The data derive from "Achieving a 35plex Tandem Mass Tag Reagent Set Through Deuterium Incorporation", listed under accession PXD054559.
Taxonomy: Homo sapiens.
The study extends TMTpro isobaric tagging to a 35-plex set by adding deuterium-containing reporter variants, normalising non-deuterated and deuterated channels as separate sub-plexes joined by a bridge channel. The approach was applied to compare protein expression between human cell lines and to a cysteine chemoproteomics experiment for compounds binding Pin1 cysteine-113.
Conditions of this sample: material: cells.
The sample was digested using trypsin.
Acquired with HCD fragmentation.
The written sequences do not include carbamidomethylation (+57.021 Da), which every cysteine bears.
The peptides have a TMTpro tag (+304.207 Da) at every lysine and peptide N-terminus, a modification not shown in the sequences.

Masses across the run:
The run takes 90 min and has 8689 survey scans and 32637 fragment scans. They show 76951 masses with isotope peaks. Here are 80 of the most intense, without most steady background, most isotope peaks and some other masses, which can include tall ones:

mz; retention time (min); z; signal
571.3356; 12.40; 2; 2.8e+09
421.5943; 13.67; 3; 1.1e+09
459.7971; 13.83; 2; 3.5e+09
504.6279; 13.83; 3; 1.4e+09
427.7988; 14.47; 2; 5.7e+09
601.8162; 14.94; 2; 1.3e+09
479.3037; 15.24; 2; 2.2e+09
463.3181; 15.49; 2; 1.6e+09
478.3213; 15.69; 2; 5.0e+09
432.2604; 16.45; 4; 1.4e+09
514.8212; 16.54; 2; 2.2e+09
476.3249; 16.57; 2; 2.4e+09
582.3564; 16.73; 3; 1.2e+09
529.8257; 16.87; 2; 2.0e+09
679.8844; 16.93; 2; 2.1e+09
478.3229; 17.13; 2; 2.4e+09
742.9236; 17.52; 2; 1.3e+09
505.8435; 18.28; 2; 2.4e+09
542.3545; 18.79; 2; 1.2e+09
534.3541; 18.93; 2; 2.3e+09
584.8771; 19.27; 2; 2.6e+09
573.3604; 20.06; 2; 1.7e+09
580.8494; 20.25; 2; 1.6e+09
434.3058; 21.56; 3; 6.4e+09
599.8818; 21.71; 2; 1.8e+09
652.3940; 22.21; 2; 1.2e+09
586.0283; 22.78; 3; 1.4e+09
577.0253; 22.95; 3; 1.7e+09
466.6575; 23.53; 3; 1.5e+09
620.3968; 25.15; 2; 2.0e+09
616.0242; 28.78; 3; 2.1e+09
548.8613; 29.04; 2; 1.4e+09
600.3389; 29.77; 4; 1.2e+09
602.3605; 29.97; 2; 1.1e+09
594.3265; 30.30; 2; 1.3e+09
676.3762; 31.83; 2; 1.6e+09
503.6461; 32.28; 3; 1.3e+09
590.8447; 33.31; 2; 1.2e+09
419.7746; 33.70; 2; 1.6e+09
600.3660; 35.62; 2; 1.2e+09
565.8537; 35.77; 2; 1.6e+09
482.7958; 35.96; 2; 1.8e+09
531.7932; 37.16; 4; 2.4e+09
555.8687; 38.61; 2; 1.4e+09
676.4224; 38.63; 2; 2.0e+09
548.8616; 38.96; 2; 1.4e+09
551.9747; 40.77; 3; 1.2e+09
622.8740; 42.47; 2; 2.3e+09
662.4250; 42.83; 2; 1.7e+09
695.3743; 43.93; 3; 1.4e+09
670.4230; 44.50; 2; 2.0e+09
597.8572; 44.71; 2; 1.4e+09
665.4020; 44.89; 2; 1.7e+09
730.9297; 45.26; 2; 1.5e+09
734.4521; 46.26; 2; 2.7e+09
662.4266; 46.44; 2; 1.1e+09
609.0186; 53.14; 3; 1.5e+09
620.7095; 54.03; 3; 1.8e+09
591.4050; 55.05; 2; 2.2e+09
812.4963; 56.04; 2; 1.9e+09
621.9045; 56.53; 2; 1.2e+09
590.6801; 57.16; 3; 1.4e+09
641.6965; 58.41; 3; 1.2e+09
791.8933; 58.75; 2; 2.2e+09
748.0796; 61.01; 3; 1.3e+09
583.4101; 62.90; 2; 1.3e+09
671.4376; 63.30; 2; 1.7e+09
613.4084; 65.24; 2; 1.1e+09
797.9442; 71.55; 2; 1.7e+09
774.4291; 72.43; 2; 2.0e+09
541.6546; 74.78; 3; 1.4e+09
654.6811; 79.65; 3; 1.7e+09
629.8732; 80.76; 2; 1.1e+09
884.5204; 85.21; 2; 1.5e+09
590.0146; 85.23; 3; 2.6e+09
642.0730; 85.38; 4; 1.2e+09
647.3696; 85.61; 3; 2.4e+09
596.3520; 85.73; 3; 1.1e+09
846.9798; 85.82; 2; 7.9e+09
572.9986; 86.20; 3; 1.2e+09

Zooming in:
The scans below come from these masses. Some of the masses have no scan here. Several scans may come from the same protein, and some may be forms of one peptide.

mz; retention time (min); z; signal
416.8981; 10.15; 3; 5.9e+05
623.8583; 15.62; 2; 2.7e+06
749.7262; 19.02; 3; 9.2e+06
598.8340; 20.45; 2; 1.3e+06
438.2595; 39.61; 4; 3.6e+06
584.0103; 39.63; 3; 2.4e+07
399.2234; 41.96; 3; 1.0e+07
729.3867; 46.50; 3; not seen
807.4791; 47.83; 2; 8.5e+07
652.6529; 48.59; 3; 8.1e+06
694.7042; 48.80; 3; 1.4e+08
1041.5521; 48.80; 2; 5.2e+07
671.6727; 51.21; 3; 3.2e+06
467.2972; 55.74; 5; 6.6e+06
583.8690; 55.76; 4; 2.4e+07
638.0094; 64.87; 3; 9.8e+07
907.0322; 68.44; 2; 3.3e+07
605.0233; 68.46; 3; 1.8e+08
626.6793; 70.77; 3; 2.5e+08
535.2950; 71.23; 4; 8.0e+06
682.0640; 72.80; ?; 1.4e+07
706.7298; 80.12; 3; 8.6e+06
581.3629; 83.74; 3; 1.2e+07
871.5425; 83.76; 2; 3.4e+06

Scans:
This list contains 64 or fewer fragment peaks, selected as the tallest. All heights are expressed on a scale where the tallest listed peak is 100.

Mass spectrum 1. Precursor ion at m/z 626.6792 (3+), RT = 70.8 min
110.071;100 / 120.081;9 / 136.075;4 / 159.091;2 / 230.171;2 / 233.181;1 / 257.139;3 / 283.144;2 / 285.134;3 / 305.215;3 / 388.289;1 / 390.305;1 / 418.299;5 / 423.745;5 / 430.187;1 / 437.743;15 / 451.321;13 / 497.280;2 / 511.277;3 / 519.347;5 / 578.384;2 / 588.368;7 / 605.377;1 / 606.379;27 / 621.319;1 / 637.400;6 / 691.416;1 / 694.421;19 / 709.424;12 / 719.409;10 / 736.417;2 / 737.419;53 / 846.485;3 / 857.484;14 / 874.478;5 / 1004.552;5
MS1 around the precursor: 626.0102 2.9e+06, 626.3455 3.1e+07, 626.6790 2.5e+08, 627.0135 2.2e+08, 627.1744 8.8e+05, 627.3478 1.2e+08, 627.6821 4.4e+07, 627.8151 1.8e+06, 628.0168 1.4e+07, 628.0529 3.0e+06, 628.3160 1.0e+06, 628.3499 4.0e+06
Peak identities: 110.071 Imm-H, 120.081 Imm-F, 136.075 Imm-Y, 159.091 Imm-W, 257.139 HF-CO internal, 285.134 HF internal, 305.215 intact tag, 390.305 a1, 418.299 b1, 437.743 b5 2+, 451.321 y1, 511.277 b6 2+, 519.347 b2, 578.384 a3, 588.368 b3-H2O, 606.379 b3, 621.319 b8 2+, 637.400 y2, 694.421 y3, 709.424 a4, 719.409 b4-H2O, 737.419 b4, 846.485 a5, 857.484 y4, 874.478 b5, 1004.552 y5
Best hit: LTSMHFYGWK (confidence 99%)
Protein: Ribonucleoside-diphosphate reductase large subunit (RRM1, P23921)

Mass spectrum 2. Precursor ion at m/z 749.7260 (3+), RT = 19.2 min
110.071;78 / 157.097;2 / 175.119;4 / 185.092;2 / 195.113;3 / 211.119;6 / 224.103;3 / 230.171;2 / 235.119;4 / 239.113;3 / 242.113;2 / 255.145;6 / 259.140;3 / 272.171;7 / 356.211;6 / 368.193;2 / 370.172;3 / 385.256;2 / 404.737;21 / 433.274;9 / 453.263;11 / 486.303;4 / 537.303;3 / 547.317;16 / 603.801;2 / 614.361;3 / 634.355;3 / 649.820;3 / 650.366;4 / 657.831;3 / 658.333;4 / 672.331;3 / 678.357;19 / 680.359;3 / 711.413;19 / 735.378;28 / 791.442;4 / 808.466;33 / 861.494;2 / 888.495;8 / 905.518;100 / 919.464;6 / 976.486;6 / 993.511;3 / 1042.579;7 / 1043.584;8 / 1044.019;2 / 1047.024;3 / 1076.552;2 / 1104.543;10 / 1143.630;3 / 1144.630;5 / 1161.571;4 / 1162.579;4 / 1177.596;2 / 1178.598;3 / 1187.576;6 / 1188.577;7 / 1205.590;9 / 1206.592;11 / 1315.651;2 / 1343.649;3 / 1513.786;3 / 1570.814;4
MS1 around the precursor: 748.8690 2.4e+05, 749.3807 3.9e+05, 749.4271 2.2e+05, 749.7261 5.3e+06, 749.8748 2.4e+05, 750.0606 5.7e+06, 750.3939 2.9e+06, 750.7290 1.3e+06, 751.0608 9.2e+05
Peak identities: 110.071 Imm-H, 157.097 PS-CO internal, 175.119 y1, 185.092 PS internal, 195.113 PP internal, 211.119 TH-CO internal, 224.103 GPS-H2O internal, 235.119 HP internal, 239.113 TH internal, 242.113 GPS internal, 255.145 y2-NH3, 272.171 y2, 356.211 y6 2+, 370.172 PSGQ internal, 385.256 y3, 404.737 y7 2+, 433.274 b1, 453.263 y8 2+, 486.303 y4, 537.303 PPQTL internal, 547.317 b2, 614.361 y5, 634.355 PPPQTL internal, 650.366 a3, 678.357 b3, 711.413 y6, 735.378 b4, 791.442 y7-NH3, 808.466 y7, 888.495 y8-NH3, 905.518 y8, 919.464 b6, 976.486 b7, 1042.579 y9, 1043.584 y9 M+1, 1076.552 a8, 1104.543 b8, 1143.630 y10, 1177.596 a9, 1178.598 a9 M+1, 1187.576 b9-H2O, 1188.577 b9-H2O M+1, 1205.590 b9, 1206.592 b9 M+1
Best hit: QNMGPSGQTHPPPQTLPR (confidence 99%)
Protein: RNA-binding protein 12 (RBM12, Q9NTZ6)

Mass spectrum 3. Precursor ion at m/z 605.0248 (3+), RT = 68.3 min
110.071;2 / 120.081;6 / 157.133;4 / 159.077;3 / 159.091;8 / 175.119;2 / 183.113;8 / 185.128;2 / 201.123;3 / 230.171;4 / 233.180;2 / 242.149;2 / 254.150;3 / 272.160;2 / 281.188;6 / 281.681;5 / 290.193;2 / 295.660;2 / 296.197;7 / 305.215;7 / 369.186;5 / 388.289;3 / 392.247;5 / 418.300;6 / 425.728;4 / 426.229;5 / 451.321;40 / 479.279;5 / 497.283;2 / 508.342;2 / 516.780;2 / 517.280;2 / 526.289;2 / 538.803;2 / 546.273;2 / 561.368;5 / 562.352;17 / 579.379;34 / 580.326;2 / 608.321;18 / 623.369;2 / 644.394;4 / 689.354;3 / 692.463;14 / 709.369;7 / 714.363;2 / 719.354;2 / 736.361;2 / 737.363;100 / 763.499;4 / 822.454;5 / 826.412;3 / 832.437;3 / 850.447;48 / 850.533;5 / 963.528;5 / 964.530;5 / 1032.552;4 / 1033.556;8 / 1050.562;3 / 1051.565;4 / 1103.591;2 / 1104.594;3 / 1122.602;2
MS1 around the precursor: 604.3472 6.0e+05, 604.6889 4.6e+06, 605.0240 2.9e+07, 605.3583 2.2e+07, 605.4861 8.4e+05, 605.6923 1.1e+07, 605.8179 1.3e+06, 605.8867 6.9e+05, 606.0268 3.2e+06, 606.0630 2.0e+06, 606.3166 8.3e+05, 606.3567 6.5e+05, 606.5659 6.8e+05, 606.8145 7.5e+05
Peak identities: 157.133 AL-CO internal, 159.077 SA internal, 183.113 LS-H2O internal, 185.128 AL internal, 201.123 LS internal, 242.149 LQ internal, 254.150 LSA-H2O internal, 272.160 LSA internal, 281.681 y2-NH3 2+, 290.193 y2 2+, 305.215 intact tag, 392.247 b1, 451.321 y1, 479.279 b2, 561.368 y2-H2O, 562.352 y2-NH3, 579.379 y2, 580.326 a3, 608.321 b3, 692.463 y3, 709.369 a4, 719.354 b4-H2O, 737.363 b4, 763.499 y4, 822.454 a5, 832.437 b5-H2O, 850.447 b5, 850.533 y5, 963.528 b6, 964.530 b6 M+1, 1032.552 b7-H2O, 1050.562 b7, 1103.591 b8-H2O
Best hit: SSEELLSALQK (confidence 99%)
Protein: Unconventional myosin-VI (MYO6, Q9UM54)

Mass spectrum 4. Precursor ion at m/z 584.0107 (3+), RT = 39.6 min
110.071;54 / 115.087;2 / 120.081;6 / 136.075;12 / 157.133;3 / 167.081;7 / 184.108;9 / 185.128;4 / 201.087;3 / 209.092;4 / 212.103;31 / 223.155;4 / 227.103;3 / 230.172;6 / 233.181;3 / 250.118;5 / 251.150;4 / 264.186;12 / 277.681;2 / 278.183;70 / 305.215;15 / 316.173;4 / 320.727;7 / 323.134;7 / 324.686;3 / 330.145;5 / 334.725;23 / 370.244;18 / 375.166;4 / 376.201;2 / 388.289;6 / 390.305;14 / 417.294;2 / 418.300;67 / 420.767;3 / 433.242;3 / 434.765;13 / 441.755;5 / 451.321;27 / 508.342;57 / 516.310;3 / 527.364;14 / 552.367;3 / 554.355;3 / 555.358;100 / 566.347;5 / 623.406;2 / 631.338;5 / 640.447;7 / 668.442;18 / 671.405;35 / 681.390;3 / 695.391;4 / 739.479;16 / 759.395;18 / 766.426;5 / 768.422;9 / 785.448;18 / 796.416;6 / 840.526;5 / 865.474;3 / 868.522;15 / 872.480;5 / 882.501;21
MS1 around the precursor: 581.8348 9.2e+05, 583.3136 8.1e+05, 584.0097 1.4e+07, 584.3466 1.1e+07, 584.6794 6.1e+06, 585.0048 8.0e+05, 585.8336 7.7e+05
Peak identities: 110.071 Imm-H, 136.075 Imm-Y, 157.133 IA-CO internal, 184.108 PN-CO internal, 185.128 IA internal, 201.087 AE internal, 209.092 EP-H2O internal, 212.103 PN internal, 223.155 HI-CO internal, 227.103 EP internal, 251.150 HI internal, 278.183 b2 2+, 305.215 intact tag, 334.725 b3 2+, 370.244 b4 2+, 375.166 PNY internal, 390.305 a1, 418.300 b1, 433.242 y5-NH3 2+, 434.765 b5 2+, 441.755 y5 2+, 451.321 y1, 508.342 y2, 527.364 a2, 555.358 b2, 640.447 a3, 668.442 b3, 671.405 y3, 739.479 b4, 768.422 y4-NH3, 785.448 y4, 840.526 a5, 865.474 y5-NH3, 868.522 b5, 882.501 y5
Best hit: IHIAEPNYGK (confidence 99%)
Protein: Ribonucleoside-diphosphate reductase large subunit (RRM1, P23921)

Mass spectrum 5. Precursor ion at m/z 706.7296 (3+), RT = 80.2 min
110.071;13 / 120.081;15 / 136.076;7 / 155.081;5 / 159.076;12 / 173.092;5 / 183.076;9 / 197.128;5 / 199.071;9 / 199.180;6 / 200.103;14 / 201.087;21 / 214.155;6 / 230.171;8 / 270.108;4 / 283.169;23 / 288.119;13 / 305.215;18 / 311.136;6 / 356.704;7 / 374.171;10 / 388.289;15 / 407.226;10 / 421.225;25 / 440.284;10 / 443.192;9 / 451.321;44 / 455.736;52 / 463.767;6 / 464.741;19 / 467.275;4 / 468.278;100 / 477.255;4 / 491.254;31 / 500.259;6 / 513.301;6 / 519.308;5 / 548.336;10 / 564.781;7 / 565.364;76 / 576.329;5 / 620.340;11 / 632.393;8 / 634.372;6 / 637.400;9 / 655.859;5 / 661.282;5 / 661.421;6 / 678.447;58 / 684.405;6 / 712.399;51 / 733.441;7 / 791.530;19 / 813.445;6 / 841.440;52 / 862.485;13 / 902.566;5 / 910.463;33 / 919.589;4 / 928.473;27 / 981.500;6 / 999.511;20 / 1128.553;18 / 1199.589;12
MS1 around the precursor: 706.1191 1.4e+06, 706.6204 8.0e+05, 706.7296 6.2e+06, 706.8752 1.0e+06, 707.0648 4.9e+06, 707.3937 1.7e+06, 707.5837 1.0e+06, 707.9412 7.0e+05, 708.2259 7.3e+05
Peak identities: 120.081 Imm-F, 136.076 Imm-Y, 159.076 SA internal, 173.092 AE-CO internal, 183.076 AE-H2O internal, 200.103 AQ internal, 201.087 AE internal, 270.108 ESA-H2O internal, 288.119 ESA internal, 305.215 intact tag, 374.171 PFE internal, 440.284 a1, 451.321 y1, 468.278 b1, 548.336 y2-NH3, 565.364 y2, 661.282 PFESAE internal, 661.421 y3-NH3, 678.447 y3, 684.405 a3, 712.399 b3, 791.530 y4, 813.445 a4, 841.440 b4, 902.566 y5-NH3, 910.463 b5-H2O, 919.589 y5, 928.473 b5, 981.500 b6-H2O, 999.511 b6, 1128.553 b7, 1199.589 b8
Best hit: YPFESAEAQLLNK (confidence 99%)
Protein: Ribonucleoside-diphosphate reductase large subunit (RRM1, P23921)

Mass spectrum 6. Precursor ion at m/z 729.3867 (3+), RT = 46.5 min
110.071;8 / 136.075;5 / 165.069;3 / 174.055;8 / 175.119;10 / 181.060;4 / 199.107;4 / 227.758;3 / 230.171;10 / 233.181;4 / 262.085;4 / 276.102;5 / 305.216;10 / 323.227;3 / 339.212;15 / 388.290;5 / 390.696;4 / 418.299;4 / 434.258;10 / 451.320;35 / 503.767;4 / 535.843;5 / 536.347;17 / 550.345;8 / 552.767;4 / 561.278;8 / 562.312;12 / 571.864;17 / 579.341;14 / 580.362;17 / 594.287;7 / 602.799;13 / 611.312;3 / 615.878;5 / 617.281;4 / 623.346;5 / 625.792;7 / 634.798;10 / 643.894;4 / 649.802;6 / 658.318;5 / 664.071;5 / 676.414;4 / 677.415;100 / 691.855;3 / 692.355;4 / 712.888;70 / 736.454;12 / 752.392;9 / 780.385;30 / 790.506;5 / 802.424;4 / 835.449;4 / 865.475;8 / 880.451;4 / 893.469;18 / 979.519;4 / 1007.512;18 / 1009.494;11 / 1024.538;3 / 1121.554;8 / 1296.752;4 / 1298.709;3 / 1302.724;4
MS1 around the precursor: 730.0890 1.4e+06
Peak identities: 262.085 NM(+15.99) internal, 276.102 M(+15.99)Q internal, 305.216 intact tag, 339.212 y3 2+, 434.258 b1, 451.320 y1, 562.312 b2, 580.362 y2, 677.415 y3, 752.392 a3, 780.385 b3, 790.506 y4, 865.475 a4, 893.469 b4, 979.519 a5, 1007.512 b5, 1121.554 b6
Best hit: EQW(+31.99)LNNM(+15.99)QIPEK (confidence 90%)
Protein: Spectrin beta chain, non-erythrocytic 1 (SPTBN1, Q01082)

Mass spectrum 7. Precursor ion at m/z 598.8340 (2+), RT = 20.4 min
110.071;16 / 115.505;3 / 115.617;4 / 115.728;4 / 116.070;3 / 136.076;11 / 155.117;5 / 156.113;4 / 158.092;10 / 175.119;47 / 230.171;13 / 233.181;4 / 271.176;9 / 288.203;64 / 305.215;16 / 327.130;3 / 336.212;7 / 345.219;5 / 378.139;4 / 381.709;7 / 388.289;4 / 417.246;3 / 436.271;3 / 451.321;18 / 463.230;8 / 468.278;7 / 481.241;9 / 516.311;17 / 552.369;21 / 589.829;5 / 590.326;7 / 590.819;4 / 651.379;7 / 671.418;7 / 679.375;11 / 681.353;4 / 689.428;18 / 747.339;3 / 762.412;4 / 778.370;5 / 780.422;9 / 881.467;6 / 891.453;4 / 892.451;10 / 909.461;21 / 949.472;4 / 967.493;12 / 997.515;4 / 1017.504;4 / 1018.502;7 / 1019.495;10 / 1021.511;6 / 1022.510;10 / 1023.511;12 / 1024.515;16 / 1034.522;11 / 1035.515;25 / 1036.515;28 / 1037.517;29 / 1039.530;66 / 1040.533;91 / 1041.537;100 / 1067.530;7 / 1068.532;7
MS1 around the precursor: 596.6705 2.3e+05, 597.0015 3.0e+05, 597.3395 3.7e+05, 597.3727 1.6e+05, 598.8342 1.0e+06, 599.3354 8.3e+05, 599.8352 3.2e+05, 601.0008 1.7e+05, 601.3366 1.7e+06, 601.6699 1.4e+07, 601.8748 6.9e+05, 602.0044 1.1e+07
Peak identities: 136.076 Imm-Y, 158.092 y1-NH3, 175.119 y1, 271.176 y2-NH3, 288.203 y2, 305.215 intact tag, 417.246 y3, 516.311 b2, 589.829 precursor-H2O 2+, 590.326 precursor-NH3 2+, 651.379 a3, 679.375 b3, 681.353 y5, 762.412 b4-H2O, 778.370 y6-NH3, 780.422 b4, 881.467 a5, 891.453 b5-H2O, 909.461 b5
Best hit: PNYTEIR (confidence 95%)
Protein: Alpha-galactosidase A (GLA, P06280)

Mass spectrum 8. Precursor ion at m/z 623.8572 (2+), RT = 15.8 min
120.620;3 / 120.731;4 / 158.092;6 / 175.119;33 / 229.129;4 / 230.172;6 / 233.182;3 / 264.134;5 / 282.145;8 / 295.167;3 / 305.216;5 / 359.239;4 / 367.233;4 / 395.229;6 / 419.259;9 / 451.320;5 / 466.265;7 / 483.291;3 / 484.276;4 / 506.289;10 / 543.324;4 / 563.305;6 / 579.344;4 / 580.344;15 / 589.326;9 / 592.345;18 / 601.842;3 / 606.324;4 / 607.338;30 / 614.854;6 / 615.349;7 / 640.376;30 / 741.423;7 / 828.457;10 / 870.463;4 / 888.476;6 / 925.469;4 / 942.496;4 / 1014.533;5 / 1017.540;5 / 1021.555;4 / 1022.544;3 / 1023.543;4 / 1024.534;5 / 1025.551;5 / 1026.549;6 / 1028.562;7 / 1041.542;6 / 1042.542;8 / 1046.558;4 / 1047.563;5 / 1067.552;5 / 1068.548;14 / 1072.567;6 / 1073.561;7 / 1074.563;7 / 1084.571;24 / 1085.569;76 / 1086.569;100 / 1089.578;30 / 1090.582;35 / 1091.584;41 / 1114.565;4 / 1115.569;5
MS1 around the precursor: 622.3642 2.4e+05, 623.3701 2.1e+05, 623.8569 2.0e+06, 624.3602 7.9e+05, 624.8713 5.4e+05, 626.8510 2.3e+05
Peak identities: 158.092 y1-NH3, 175.119 y1, 229.129 y2-NH3, 264.134 PPS-H2O internal, 282.145 PPS internal, 305.216 intact tag, 359.239 y3, 395.229 PPSL internal, 419.259 b1, 466.265 PPSLA internal, 506.289 b2, 543.324 y5, 579.344 a3, 589.326 b3-H2O, 607.338 b3, 614.854 precursor-H2O 2+, 615.349 precursor-NH3 2+, 640.376 y6, 741.423 y7, 828.457 y8, 870.463 b6-H2O, 888.476 b6
Best hit: NSTPPSLAR (confidence 99%)
Protein: Zinc finger C2HC domain-containing protein 1A (ZC2HC1A, Q96GY0)

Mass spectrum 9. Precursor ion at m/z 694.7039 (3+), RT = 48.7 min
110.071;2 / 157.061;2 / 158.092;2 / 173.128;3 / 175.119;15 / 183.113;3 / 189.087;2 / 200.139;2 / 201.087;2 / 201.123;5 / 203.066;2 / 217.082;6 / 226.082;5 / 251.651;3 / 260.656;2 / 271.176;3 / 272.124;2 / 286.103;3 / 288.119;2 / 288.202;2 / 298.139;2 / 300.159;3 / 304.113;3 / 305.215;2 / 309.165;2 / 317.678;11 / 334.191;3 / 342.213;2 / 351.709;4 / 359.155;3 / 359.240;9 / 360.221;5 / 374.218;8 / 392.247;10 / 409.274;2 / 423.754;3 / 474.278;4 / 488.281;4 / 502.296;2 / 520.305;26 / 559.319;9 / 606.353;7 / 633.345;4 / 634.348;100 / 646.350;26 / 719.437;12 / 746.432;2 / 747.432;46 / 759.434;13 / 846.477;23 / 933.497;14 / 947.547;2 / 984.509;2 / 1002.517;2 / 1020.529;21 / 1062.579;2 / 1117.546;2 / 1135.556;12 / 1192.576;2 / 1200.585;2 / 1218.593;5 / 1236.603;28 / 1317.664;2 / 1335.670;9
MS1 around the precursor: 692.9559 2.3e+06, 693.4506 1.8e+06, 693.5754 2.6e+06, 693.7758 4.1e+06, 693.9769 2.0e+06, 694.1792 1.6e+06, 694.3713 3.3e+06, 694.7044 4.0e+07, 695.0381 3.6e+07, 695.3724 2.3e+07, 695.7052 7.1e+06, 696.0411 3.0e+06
Peak identities: 158.092 y1-NH3, 173.128 VT-CO internal, 175.119 y1, 183.113 VT-H2O internal, 189.087 TD-CO internal, 201.087 AE internal, 201.123 VT internal, 203.066 DS internal, 217.082 TD internal, 271.176 y2-NH3, 272.124 AEA internal, 286.103 TDS-H2O internal, 288.119 SAE internal, 288.202 y2, 304.113 TDS internal, 305.215 intact tag, 342.213 y3-NH3, 359.155 SAEA internal, 359.240 y3, 392.247 b1, 488.281 y4, 502.296 b2-H2O, 520.305 b2, 559.319 y5, 606.353 a3, 634.348 b3, 646.350 y6, 719.437 a4, 747.432 b4, 759.434 y7, 933.497 y9, 947.547 b6, 1002.517 y10-H2O, 1020.529 y10, 1062.579 b7, 1117.546 y11-H2O, 1135.556 y11, 1218.593 y12-H2O, 1236.603 y12, 1317.664 y13-H2O, 1335.670 y13
Best hit: SQNIVTDSSSLSAEAIR (confidence 99%)
Protein: Spectrin beta chain, non-erythrocytic 1 (SPTBN1, Q01082)

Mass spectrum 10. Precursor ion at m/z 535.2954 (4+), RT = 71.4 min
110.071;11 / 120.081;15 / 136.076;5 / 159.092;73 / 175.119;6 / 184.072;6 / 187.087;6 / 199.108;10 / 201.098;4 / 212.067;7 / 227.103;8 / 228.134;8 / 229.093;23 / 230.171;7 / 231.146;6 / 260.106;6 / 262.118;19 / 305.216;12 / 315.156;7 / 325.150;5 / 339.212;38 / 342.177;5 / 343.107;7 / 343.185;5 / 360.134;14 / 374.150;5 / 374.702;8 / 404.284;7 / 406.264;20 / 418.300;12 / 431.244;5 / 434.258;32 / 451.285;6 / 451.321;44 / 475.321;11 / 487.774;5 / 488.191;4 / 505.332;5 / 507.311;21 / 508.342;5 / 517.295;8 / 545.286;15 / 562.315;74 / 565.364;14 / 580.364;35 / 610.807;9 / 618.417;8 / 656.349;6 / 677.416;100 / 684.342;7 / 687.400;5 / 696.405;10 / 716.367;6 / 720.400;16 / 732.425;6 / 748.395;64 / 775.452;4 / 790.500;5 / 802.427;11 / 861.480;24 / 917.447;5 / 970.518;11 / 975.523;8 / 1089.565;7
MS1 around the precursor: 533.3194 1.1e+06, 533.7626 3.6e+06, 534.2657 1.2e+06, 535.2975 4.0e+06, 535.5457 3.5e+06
Against scan 6, the neutral mass is about 47.99 Da lighter. The peaks in common include that scan's b1, b2, y1, y2, y3, y3 2+ and y4.
Peak identities: 159.092 Imm-W, 199.108 PE-CO internal, 201.098 NN-CO internal, 227.103 PE internal, 228.134 LN internal, 229.093 NN internal, 260.106 MQ internal, 305.216 intact tag, 339.212 y3 2+, 342.177 LNN internal, 360.134 NNM internal, 374.150 NMQ internal, 406.264 a1, 434.258 b1, 451.321 y1, 488.191 NNMQ internal, 545.286 b2-NH3, 562.315 b2, 580.364 y2, 677.416 y3, 720.400 a3, 748.395 b3, 790.500 y4, 861.480 b4, 975.523 b5, 1089.565 b6
Best hit: EQWLNNMQIPEK (confidence 99%)
Protein: Spectrin beta chain, non-erythrocytic 1 (SPTBN1, Q01082)

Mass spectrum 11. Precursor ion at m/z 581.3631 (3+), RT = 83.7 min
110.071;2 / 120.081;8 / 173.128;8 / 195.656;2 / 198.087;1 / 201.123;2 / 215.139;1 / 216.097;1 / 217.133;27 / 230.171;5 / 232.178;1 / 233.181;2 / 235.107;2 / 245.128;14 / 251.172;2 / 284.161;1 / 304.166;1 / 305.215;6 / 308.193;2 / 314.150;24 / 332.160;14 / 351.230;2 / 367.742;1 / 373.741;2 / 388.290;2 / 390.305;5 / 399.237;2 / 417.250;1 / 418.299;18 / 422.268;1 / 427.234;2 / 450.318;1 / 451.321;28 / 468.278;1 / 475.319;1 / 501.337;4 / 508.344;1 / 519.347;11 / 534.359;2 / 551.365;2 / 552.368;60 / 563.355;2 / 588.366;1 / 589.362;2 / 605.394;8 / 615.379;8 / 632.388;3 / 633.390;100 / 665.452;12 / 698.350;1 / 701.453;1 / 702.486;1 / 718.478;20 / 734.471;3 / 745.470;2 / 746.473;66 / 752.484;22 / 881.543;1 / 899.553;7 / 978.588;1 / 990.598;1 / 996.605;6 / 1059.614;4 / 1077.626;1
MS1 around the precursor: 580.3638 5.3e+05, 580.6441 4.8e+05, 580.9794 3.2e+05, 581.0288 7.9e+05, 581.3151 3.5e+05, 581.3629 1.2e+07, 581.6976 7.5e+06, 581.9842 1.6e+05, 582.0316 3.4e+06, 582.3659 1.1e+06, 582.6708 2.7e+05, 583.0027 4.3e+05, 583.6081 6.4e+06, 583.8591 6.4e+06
Peak identities: 120.081 Imm-F, 173.128 SI-CO internal, 198.087 TN-H2O internal, 201.123 SI internal, 215.139 IT internal, 216.097 TN internal, 217.133 PF-CO internal, 235.107 FS internal, 245.128 PF internal, 305.215 intact tag, 314.150 PFS-H2O internal, 332.160 PFS internal, 367.742 y4-H2O 2+, 390.305 a1, 418.299 b1, 451.321 y1, 501.337 b2-H2O, 519.347 b2, 534.359 y2-H2O, 552.368 y2, 605.394 a3, 615.379 b3-H2O, 633.390 b3, 665.452 y3, 718.478 a4, 734.471 y4-H2O, 746.473 b4, 752.484 y4, 881.543 y5-H2O, 899.553 y5, 978.588 y6-H2O, 990.598 b6, 996.605 y6, 1059.614 b7-H2O, 1077.626 b7
Best hit: ITNIPFSITK (confidence 99%)
Protein: RNA-binding protein 12 (RBM12, Q9NTZ6)

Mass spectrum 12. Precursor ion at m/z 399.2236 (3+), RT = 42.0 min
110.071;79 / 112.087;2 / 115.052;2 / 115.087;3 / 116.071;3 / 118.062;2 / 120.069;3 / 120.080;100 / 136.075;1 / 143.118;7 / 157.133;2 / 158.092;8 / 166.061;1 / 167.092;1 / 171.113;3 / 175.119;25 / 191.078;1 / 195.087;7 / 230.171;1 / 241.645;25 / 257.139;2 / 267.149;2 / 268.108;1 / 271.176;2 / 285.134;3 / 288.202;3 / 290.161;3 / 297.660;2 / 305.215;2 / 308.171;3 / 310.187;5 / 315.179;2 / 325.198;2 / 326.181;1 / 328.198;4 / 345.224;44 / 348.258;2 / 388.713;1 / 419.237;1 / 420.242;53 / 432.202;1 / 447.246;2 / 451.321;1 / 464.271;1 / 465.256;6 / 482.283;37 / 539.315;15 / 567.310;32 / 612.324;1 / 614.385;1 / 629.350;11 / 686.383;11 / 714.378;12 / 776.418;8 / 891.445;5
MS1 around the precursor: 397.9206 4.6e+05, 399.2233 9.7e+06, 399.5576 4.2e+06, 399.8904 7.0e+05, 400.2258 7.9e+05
Peak identities: 110.071 Imm-H, 112.087 Imm-R-NH3, 120.080 Imm-F, 143.118 GL-CO internal, 158.092 y1-NH3, 167.092 HG-CO internal, 171.113 GL internal, 175.119 y1, 195.087 HG internal, 241.645 y4 2+, 257.139 FH-CO internal, 271.176 y2-NH3, 285.134 FH internal, 288.202 y2, 305.215 intact tag, 308.171 HGL internal, 315.179 y5 2+, 328.198 y3-NH3, 345.224 y3, 388.713 y6 2+, 420.242 b1, 432.202 FFH internal, 464.271 y4-H2O, 465.256 y4-NH3, 482.283 y4, 539.315 a2, 567.310 b2, 612.324 y5-NH3, 629.350 y5, 686.383 a3, 714.378 b3, 776.418 y6
Best hit: DFFHGLR (confidence 99%)
Protein: RNA-binding protein 12 (RBM12, Q9NTZ6)

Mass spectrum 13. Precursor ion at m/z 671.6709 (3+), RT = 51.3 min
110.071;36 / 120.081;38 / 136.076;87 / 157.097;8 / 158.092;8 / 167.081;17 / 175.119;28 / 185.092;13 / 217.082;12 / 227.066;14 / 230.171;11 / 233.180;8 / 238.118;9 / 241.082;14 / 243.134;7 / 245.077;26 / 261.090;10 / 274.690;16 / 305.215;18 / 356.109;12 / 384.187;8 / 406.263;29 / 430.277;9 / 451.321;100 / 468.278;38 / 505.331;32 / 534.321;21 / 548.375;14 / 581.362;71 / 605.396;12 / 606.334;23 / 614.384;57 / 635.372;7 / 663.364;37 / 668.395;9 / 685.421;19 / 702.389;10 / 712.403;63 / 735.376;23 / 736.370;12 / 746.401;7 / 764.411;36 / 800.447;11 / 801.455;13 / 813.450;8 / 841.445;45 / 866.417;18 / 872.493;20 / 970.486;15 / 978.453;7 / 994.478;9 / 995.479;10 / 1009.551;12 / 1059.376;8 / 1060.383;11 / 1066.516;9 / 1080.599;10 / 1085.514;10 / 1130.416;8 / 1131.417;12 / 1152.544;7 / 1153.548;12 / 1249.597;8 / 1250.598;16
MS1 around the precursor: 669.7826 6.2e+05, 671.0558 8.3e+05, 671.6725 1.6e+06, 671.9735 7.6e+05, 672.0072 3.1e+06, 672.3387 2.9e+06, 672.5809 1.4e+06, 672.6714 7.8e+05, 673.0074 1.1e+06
Peak identities: 120.081 Imm-F, 158.092 y1-NH3, 175.119 y1, 305.215 intact tag, 384.187 PSAQ internal, 406.263 b1, 534.321 b2, 606.334 y5, 635.372 a3, 663.364 b3, 735.376 y6, 746.401 b4-H2O, 764.411 b4, 866.417 y7, 994.478 y8, 995.479 y8 M+1, 1152.544 y10, 1249.597 y11
Best hit: TQETPSAQMEGFLNR (confidence 99%)
Protein: Spectrin beta chain, non-erythrocytic 1 (SPTBN1, Q01082)

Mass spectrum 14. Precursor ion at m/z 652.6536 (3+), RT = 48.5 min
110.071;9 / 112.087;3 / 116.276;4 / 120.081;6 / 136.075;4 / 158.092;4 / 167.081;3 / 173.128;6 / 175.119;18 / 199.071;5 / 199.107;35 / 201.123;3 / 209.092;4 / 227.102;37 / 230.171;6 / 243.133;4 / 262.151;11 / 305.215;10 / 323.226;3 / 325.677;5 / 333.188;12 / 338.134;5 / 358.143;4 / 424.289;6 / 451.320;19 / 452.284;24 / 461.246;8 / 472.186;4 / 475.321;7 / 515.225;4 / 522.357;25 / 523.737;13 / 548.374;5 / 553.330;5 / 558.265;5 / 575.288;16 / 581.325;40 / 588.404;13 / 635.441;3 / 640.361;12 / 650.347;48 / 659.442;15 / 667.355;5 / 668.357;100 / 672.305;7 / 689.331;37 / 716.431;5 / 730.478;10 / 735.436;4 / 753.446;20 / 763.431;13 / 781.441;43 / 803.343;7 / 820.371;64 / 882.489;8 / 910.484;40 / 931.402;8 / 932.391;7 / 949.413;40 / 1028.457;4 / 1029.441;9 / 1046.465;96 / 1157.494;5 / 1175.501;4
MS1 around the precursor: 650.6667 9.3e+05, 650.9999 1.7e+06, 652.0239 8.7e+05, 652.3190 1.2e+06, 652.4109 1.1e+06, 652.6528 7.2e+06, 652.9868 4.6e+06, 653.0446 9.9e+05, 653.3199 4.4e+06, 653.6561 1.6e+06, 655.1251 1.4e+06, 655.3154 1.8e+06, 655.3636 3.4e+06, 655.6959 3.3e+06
Peak identities: 112.087 Imm-R-NH3, 120.081 Imm-F, 158.092 y1-NH3, 173.128 SL-CO internal, 175.119 y1, 199.107 EP-CO internal, 201.123 SL internal, 209.092 EP-H2O internal, 227.102 EP internal, 243.133 LE internal, 262.151 y2, 305.215 intact tag, 333.188 y3, 358.143 PEM internal, 424.289 a1, 452.284 b1, 461.246 y4, 472.186 PEMN internal, 515.225 y9-NH3 2+, 523.737 y9 2+, 553.330 a2, 558.265 y5-NH3, 575.288 y5, 581.325 b2, 640.361 a3, 650.347 b3-H2O, 668.357 b3, 672.305 y6-NH3, 689.331 y6, 753.446 a4, 763.431 b4-H2O, 781.441 b4, 803.343 y7-NH3, 820.371 y7, 882.489 a5, 910.484 b5, 931.402 y8-H2O, 932.391 y8-NH3, 949.413 y8, 1028.457 y9-H2O, 1029.441 y9-NH3, 1046.465 y9, 1157.494 y10-H2O, 1175.501 y10
Best hit: FESLEPEMNNQASR (confidence 99%)
Protein: Spectrin beta chain, non-erythrocytic 1 (SPTBN1, Q01082)

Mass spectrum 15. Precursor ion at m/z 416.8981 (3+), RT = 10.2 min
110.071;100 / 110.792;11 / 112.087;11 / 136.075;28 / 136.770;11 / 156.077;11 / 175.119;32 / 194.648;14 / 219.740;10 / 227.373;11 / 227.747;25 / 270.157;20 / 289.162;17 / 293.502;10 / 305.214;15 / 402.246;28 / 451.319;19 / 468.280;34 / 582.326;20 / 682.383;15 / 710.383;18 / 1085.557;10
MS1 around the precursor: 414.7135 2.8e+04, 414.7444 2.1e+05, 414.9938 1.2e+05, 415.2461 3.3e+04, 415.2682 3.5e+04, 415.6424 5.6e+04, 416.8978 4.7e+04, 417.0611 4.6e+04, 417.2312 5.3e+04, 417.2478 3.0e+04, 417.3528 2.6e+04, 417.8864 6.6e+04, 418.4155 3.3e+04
Peak identities: 110.071 Imm-H, 112.087 Imm-R-NH3, 136.075 Imm-Y, 175.119 y1, 270.157 y4 2+, 289.162 y2, 305.214 intact tag, 402.246 y3, 468.280 b1, 582.326 b2, 682.383 a3, 710.383 b3
Best hit: YNQHINR (confidence 95%)
Protein: Solute carrier family 25 member 32 (SLC25A32, Q9H2D1)

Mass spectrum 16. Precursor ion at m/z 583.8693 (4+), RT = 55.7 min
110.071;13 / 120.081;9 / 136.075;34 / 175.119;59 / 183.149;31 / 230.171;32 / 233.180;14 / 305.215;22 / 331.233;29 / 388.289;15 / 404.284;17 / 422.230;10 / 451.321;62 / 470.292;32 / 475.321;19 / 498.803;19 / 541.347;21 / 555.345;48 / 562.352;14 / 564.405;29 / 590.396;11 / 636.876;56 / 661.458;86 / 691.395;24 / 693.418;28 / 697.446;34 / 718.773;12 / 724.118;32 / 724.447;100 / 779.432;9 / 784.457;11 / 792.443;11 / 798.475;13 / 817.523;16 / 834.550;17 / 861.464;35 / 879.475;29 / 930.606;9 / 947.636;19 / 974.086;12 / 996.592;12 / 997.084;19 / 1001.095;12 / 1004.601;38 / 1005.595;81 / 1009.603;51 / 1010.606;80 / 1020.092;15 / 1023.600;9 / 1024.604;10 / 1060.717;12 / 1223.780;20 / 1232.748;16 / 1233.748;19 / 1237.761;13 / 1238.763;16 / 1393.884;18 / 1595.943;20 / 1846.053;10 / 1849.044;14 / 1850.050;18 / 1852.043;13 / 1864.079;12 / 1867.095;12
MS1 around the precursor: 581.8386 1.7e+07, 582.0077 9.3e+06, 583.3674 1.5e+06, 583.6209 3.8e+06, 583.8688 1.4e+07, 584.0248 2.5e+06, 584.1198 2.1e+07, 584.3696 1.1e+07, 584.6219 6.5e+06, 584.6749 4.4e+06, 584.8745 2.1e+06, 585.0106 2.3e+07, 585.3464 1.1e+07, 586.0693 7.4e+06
Peak identities: 136.075 Imm-Y, 175.119 y1, 305.215 intact tag, 470.292 b3 2+, 498.803 b4 2+, 555.345 b5 2+, 590.396 y2-NH3, 636.876 b6 2+, 693.418 b7 2+, 697.446 y9 2+, 798.475 y11 2+, 817.523 y4-NH3, 834.550 y4, 930.606 y5-NH3, 947.636 y5, 996.592 b4, 1060.717 y6, 1223.780 y7, 1393.884 y9, 1595.943 y11
Best hit: KSDGIYIINLKR (confidence 99%)
Protein: Small ribosomal subunit protein uS2B (RPSA2, A0A8I5KQE6) (or a close relative)

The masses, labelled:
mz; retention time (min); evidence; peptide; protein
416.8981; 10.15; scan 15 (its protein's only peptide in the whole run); YNQHINR; SLC25A32 (rests on one peptide)
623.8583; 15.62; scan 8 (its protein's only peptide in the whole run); NSTPPSLAR; ZC2HC1A (rests on one peptide)
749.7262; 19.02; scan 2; QNMGPSGQTHPPPQTLPR; RBM12
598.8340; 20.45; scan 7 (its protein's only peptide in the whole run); PNYTEIR; GLA (rests on one peptide)
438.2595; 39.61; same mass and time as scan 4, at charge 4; IHIAEPNYGK; RRM1
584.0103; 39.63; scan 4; IHIAEPNYGK; RRM1
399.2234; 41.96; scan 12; DFFHGLR; RBM12
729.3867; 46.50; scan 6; EQW(+31.99)LNNM(+15.99)QIPEK; SPTBN1
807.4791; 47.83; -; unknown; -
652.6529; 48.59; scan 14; FESLEPEMNNQASR; SPTBN1
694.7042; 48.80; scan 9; SQNIVTDSSSLSAEAIR; SPTBN1
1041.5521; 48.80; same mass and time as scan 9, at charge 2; SQNIVTDSSSLSAEAIR; SPTBN1
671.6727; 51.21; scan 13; TQETPSAQMEGFLNR; SPTBN1
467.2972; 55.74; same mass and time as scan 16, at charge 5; KSDGIYIINLKR; RPSA2 (or a close relative)
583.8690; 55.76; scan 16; KSDGIYIINLKR; RPSA2 (or a close relative)
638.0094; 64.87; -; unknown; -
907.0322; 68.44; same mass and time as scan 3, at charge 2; SSEELLSALQK; MYO6
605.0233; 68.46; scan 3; SSEELLSALQK; MYO6
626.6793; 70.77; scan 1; LTSMHFYGWK; RRM1
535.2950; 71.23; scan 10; EQWLNNMQIPEK; SPTBN1
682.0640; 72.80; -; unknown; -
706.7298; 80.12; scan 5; YPFESAEAQLLNK; RRM1
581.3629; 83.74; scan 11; ITNIPFSITK; RBM12
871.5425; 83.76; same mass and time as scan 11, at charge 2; ITNIPFSITK; RBM12

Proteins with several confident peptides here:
- Scans 1, 4 and 5: 3 peptides of Ribonucleoside-diphosphate reductase large subunit (RRM1, P23921). These scans cover residues 517-529 and 710-729 of its 792 residues.
- Scans 2, 11 and 12: 3 peptides of RNA-binding protein 12 (RBM12, Q9NTZ6). These scans cover residues 322-328, 393-410 and 548-557 of its 932 residues.
- Scans 6, 9, 10, 13 and 14: 4 peptides of Spectrin beta chain, non-erythrocytic 1 (SPTBN1, Q01082). These scans cover residues 869-880, 891-904, 1548-1564 and 2192-2206 of its 2364 residues.